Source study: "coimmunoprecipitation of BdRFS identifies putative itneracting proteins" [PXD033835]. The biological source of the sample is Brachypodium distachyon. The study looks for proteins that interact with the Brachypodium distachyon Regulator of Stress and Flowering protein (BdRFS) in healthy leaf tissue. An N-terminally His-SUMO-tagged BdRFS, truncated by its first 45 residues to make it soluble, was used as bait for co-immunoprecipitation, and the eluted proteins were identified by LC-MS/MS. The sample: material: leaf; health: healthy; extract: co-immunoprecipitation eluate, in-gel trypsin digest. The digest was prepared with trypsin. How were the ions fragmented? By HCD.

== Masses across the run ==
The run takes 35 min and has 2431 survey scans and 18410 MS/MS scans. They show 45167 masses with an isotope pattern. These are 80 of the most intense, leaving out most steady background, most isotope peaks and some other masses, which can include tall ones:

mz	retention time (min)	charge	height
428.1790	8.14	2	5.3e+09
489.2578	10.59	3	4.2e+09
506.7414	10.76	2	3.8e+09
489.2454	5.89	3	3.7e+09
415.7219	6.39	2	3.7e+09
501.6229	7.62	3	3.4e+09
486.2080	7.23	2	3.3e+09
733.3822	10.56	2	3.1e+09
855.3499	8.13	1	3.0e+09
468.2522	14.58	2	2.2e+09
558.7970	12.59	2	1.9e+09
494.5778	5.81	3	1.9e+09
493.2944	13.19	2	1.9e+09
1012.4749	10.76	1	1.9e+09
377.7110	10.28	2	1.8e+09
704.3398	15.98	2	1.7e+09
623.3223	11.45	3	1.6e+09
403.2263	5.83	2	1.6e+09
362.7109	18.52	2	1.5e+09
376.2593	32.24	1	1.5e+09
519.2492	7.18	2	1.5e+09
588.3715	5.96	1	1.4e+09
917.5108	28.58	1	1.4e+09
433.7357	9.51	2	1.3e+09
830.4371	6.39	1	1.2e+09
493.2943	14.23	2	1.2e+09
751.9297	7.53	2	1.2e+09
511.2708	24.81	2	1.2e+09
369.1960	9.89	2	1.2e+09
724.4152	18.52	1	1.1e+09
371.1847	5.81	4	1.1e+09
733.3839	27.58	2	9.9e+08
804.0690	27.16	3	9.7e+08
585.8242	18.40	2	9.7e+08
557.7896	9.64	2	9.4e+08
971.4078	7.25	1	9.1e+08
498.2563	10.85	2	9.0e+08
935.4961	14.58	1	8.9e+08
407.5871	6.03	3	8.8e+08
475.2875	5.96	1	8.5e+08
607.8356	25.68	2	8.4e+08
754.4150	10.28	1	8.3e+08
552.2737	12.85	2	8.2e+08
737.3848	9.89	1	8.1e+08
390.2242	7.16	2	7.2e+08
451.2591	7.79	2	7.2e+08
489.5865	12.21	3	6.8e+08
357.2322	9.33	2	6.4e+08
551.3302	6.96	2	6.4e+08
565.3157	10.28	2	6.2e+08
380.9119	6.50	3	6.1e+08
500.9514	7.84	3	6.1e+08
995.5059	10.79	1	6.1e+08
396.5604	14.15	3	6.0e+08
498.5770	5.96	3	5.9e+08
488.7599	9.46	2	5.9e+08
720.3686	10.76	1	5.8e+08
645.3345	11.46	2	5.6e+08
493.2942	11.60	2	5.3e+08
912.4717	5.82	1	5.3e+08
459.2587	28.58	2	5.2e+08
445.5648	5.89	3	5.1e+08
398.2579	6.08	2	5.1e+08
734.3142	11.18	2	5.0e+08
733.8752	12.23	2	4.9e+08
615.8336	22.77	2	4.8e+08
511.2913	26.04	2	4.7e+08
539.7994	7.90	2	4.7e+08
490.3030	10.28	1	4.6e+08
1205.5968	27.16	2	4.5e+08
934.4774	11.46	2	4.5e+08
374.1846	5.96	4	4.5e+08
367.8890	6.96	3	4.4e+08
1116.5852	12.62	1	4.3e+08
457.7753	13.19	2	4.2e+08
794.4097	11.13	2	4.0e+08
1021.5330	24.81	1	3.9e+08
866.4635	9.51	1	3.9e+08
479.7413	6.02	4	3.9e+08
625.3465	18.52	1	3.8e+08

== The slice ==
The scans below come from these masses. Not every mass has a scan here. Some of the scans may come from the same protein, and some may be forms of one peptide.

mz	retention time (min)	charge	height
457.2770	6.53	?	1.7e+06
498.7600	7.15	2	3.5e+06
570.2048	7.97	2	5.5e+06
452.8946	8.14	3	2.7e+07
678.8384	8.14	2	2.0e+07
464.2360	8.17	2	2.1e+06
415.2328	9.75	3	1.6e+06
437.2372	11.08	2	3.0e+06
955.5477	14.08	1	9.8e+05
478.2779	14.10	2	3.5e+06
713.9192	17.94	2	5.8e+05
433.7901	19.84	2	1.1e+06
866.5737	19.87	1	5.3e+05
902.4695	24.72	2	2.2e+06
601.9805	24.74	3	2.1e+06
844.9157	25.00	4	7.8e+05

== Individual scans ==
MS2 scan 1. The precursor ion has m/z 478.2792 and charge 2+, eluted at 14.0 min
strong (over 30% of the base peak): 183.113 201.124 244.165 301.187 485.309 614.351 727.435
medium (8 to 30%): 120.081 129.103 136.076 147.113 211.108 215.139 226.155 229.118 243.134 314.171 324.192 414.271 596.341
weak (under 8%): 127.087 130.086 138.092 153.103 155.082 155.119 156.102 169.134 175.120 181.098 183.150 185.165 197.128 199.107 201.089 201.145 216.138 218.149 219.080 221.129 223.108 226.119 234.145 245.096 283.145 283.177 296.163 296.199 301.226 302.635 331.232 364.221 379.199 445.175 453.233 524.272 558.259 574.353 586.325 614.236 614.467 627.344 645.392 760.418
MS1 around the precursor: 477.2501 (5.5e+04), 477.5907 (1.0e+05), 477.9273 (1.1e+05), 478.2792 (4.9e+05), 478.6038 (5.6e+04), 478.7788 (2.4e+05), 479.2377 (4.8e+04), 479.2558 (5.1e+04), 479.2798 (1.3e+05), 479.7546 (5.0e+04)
Assigned peaks: int(GP-28) = 127.09, y1-18 = 129.10, y1-17 = 130.09, y1 = 147.11, int(GP) = 155.08, int(EA) = 201.09, a2 = 201.12, b2-18 = 211.11, int(IE-28) = 215.14, y2-18 = 226.16, b2 = 229.12, int(IE) = 243.13, y2 = 244.17, y3-18 = 283.18, int(IEA-18) = 296.16, y3 = 301.19, int(IEA) = 314.17, b3-18 = 324.19, y7^2 = 364.22, y4 = 414.27, b4-18 = 453.23, y5 = 485.31, b5-18 = 524.27, y6-18 = 596.34, y6 = 614.35, y7 = 727.44
Sequence: EVIEALGPK
Match confidence: secure, 99%

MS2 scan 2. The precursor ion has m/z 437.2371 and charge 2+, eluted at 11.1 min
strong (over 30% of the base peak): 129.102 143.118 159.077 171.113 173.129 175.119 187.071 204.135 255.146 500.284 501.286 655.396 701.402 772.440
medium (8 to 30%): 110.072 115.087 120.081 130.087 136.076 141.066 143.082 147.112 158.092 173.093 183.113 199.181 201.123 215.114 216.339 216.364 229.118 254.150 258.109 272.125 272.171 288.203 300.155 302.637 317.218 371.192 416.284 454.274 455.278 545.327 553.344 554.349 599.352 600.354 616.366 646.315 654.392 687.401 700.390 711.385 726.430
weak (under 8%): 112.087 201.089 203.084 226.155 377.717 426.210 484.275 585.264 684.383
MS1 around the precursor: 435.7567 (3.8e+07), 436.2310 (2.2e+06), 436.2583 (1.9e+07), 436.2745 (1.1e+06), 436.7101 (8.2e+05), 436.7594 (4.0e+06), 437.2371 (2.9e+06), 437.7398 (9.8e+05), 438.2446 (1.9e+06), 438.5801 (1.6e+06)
Assigned peaks: y1-18 = 129.10, y1-17 = 130.09, y1 = 147.11, a2 = 159.08, b2 = 187.07, y2 = 204.14, b3 = 258.11, int(AAE) = 272.13, int(AEV) = 300.16, y3 = 317.22, int(AAEV) = 371.19, y4 = 416.28, y5 = 545.33, y6 = 616.37, y7 = 687.40
Sequence: DAAAEVLGK
Match confidence: secure, 99%

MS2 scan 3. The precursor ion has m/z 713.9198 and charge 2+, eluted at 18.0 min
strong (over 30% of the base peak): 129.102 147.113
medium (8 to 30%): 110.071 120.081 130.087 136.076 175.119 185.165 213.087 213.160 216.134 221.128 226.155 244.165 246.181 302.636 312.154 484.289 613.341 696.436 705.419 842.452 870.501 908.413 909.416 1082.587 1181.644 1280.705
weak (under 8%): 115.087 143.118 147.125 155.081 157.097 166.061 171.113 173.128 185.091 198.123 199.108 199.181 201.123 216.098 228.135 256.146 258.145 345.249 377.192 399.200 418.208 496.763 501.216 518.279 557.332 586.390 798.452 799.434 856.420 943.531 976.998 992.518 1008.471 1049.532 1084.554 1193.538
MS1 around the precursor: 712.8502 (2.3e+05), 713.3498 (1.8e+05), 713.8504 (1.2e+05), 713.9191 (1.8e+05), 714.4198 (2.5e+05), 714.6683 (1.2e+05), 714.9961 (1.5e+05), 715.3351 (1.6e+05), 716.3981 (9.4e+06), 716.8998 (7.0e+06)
Assigned peaks: y1-18 = 129.10, y1-17 = 130.09, y1 = 147.11, y2 = 246.18, int(PDV) = 312.15, y3 = 345.25, b4 = 484.29, y5 = 557.33, b6 = 696.44, b8 = 870.50, y9 = 943.53, b10 = 1082.59, b11 = 1181.64, b12 = 1280.71
Sequence: RVIDLVSSPDVVK
Match confidence: secure, 99%

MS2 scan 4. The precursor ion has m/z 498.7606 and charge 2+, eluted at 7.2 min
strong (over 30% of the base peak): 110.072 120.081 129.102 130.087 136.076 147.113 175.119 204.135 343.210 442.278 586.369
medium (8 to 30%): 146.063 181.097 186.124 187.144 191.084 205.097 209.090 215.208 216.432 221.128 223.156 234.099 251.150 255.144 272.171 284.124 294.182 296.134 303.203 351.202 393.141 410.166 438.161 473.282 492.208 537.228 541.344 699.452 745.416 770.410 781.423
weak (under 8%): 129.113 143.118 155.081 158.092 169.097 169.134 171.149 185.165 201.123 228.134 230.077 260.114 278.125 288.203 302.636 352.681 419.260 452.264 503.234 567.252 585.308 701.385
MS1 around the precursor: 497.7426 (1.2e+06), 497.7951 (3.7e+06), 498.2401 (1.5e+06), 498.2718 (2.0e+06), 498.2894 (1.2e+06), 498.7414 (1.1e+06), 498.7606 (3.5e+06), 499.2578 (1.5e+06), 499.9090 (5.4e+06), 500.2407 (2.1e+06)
Assigned peaks: R immonium = 129.11, y1-17 = 158.09, y1 = 175.12, b2-18 = 209.09, y2-17 = 255.14, y2 = 272.17, y3 = 343.21, b4-18 = 438.16, y4 = 442.28, b5-18 = 537.23, y5 = 541.34, y7 = 770.41
Sequence: EPDNVVAPR
Match confidence: probable, 95%

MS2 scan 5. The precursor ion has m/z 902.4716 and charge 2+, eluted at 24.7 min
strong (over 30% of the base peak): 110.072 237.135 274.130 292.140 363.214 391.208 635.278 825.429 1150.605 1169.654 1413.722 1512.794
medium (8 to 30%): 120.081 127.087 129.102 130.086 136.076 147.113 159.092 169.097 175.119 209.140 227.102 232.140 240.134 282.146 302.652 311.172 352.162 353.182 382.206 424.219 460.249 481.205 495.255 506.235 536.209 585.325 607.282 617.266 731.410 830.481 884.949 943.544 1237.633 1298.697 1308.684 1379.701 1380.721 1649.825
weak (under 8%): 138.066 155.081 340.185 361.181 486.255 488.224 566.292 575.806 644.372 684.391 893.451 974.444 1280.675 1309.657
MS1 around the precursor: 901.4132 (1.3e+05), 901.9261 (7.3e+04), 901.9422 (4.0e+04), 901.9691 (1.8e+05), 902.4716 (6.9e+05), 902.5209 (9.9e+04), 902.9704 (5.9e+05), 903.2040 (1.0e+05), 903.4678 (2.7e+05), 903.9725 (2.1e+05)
Assigned peaks: H immonium = 110.07, a2 = 127.09, b2 = 155.08, y1 = 175.12, int(HV-28) = 209.14, int(EP) = 227.10, y2 = 232.14, int(HV) = 237.14, b3-18 = 274.13, b3 = 292.14, int(PEL) = 340.19, int(HVD) = 352.16, y3 = 361.18, a4 = 363.21, b4 = 391.21, y4 = 460.25, int(HVDE) = 481.21, b5-18 = 488.22, b5 = 506.24, y11^2 = 585.33, a6 = 607.28, b6-18 = 617.27, b6 = 635.28, y6 = 644.37, y7 = 731.41, y15^2 = 825.43, y8 = 830.48, p-18^2 = 893.45, y9 = 943.54, b9 = 974.44, y11 = 1169.65, y12-18 = 1280.68, y12 = 1298.70, y13 = 1413.72, y14 = 1512.79, y15 = 1649.83
Sequence: GPHVDEPELVSALVEGR
Match confidence: secure, 99%

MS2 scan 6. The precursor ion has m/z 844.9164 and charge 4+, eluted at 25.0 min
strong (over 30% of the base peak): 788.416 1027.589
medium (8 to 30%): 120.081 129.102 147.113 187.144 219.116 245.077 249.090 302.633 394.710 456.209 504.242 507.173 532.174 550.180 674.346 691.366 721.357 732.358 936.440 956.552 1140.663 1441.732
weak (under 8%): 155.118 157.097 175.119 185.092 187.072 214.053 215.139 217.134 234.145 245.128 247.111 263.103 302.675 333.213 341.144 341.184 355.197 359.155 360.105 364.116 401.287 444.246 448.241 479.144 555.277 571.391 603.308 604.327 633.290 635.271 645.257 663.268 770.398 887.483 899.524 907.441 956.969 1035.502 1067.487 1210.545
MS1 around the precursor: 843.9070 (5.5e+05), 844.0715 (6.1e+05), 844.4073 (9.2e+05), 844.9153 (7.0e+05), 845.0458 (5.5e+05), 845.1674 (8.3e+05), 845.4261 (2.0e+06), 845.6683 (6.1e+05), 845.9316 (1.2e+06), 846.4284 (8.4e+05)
Assigned peaks: F immonium = 120.08, y1-18 = 129.10, y1 = 147.11, y2 = 234.15, y3 = 333.21, b4-18 = 341.14, int(VPSG) = 341.18, int(AVPS) = 355.20, b4 = 359.16, int(DED) = 360.11, y8^2 = 394.71, y9^2 = 444.25, y4 = 448.24, int(PSGVD) = 456.21, int(FDED) = 507.17, b6-18 = 555.28, y6 = 604.33, y7 = 691.37, y8-18 = 770.40, y8 = 788.42, y9 = 887.48, b17^2 = 907.44
Sequence: AGETITFKNN[+0.9840]AGFPHNIVFDEDAVPSGVDVSK
Match confidence: outside chance, 30%
Next best: AGETITFKN[+0.9840]NAGFPHNIVFDEDAVPSGVDVSK, outside chance, 30%; AGETITFKNNAGFPHN[+0.9840]IVFDEDAVPSGVDVSK, outside chance, 25%
These differ only in where the modification sits.

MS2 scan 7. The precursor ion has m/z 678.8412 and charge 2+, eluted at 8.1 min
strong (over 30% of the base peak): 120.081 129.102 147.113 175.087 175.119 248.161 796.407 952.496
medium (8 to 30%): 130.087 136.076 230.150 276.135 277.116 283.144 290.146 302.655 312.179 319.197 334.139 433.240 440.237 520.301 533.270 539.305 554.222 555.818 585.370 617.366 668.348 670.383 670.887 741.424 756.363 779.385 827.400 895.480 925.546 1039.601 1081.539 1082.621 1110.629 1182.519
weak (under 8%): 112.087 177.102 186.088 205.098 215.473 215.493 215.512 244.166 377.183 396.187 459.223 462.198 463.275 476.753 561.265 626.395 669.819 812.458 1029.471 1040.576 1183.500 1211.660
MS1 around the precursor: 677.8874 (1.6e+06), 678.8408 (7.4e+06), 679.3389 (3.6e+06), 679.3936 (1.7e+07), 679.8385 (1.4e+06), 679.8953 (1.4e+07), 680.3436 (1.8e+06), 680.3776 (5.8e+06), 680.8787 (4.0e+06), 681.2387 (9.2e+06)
Assigned peaks: R-17 immonium = 112.09, F immonium = 120.08, y1 = 175.12, int(GF-28) = 177.10, int(GF) = 205.10, b3 = 276.14, y2 = 312.18, int(GFE) = 334.14, y3 = 440.24, b5 = 462.20, y8^2 = 476.75, a6 = 533.27, y4 = 539.31, b6 = 561.27, y5 = 668.35, y6-17 = 779.39, y6 = 796.41, y7 = 895.48, y8 = 952.50, y9 = 1081.54
Sequence: AGFEGVQEVQHR
Match confidence: secure, 99%

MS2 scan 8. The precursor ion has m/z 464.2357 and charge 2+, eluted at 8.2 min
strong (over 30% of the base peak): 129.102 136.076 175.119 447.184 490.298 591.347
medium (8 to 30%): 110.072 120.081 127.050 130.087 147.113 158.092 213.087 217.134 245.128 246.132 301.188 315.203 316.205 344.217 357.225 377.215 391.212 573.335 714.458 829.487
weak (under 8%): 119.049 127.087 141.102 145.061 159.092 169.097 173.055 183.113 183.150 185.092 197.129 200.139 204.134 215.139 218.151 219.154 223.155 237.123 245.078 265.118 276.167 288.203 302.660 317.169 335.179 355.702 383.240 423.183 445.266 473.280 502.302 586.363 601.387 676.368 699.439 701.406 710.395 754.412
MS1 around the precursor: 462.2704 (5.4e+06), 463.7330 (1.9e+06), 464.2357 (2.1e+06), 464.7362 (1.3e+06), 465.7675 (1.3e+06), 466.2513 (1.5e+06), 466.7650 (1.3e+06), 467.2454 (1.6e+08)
Assigned peaks: Y immonium = 136.08, a2 = 145.06, y1-17 = 158.09, b2 = 173.06, y1 = 175.12, y2 = 276.17, y3 = 377.22, y4 = 490.30, y5-18 = 573.34, y5 = 591.35, y6 = 754.41
Sequence: GDYTLTTR selected as M+1
Match confidence: secure, 99%

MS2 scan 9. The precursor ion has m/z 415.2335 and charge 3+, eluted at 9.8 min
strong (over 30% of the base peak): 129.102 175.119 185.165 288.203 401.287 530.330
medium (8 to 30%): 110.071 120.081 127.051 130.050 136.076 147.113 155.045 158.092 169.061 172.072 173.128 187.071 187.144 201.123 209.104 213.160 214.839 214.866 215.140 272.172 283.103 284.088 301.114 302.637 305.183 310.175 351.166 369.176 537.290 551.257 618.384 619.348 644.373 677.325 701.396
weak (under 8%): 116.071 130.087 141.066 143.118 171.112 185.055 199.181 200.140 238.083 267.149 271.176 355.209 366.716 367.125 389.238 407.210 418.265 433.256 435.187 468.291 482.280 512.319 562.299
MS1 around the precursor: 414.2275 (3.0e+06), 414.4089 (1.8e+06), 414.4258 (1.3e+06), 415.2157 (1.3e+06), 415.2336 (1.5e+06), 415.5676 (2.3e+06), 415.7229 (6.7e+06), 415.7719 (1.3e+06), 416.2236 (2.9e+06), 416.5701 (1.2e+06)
Assigned peaks: H immonium = 110.07, y1-18 = 129.10, y1-17 = 130.09, Y immonium = 136.08, y1 = 147.11, y3 = 355.21, b3 = 433.26, y4 = 468.29, b4 = 562.30, b5 = 677.33
Sequence: RYLEDVLAHK
Match confidence: probable, 90%

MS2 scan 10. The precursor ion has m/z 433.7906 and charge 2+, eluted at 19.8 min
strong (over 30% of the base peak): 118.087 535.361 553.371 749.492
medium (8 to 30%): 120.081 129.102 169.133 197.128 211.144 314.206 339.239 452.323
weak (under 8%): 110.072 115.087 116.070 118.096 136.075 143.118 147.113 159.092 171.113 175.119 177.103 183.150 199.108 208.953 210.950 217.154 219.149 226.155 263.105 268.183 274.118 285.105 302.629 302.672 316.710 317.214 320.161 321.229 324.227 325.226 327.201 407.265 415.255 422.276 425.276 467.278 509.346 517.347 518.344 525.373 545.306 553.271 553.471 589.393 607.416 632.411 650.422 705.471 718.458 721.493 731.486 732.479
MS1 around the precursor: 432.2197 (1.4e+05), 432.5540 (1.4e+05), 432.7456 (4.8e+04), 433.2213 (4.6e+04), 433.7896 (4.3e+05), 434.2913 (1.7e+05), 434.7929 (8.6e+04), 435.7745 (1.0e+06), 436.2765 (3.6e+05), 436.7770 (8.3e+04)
Assigned peaks: y1 = 118.09, int(PV-28) = 169.13, int(TP-28) = 171.11, int(PL-28) = 183.15, int(PV) = 197.13, int(TP) = 199.11, int(PL) = 211.14, y2 = 217.15, b2 = 226.16, b5-18^2 = 268.18, y3 = 314.21, b6-18^2 = 316.71, b3-18 = 321.23, int(PLL) = 324.23, b3 = 339.24, y4 = 415.26, p-17^2 = 425.28, b4 = 452.32, a5 = 525.37, b5-18 = 535.36, b5 = 553.37, b6-18 = 632.41, b6 = 650.42, a7 = 721.49, b7-18 = 731.49, b7 = 749.49
Sequence: KPLLTPVV
Match confidence: secure, 99%

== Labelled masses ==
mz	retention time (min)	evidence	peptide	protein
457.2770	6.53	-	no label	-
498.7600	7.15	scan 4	EPDNVVAPR	Ribosomal protein L22 (I1I8W0)
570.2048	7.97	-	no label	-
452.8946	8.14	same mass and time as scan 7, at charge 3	AGFEGVQEVQHR	Small ribosomal subunit protein uS10 domain-containing protein (I1H1V2)
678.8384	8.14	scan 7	AGFEGVQEVQHR	Small ribosomal subunit protein uS10 domain-containing protein (I1H1V2)
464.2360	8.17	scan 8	GDYTLTTR selected as M+1	Uncharacterized protein (A0A0Q3IBX7)
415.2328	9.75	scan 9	RYLEDVLAHK	Ribosomal protein L22 (I1I8W0)
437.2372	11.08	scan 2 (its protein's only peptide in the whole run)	DAAAEVLGK	Clp R domain-containing protein (I1H7G8) (rests on one peptide)
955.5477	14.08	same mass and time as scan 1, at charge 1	EVIEALGPK	Uncharacterized protein (A0A0Q3IBX7)
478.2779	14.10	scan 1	EVIEALGPK	Uncharacterized protein (A0A0Q3IBX7)
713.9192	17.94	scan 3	RVIDLVSSPDVVK	Small ribosomal subunit protein uS10 domain-containing protein (I1H1V2)
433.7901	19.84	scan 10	KPLLTPVV	Uncharacterized protein (A0A0Q3IBX7)
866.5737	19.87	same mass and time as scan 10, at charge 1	KPLLTPVV	Uncharacterized protein (A0A0Q3IBX7)
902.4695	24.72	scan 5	GPHVDEPELVSALVEGR	Uncharacterized protein (A0A0Q3IBX7)
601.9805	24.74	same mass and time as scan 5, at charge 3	GPHVDEPELVSALVEGR	Uncharacterized protein (A0A0Q3IBX7)
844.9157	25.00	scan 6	AGETITFKNN[+0.9840]AGFPHNIVFDEDAVPSGVDVSK (site uncertain)	Plastocyanin (I1H252)

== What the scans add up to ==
- Scans 1, 5, 8 and 10: 4 peptides of Uncharacterized protein (LOC100831724, A0A0Q3IBX7). These scans cover residues 137-144, 219-227, 236-252 and 309-316 of its 316 residues.
- Scans 3 and 7: 2 peptides of Small ribosomal subunit protein uS10 domain-containing protein (LOC100838410, I1H1V2). These scans cover residues 16-27 and 95-107 of its 127 residues.
- Scans 4 and 9: 2 peptides of Ribosomal protein L22 (LOC100842261, I1I8W0). These scans cover residues 46-55 and 161-169 of its 172 residues.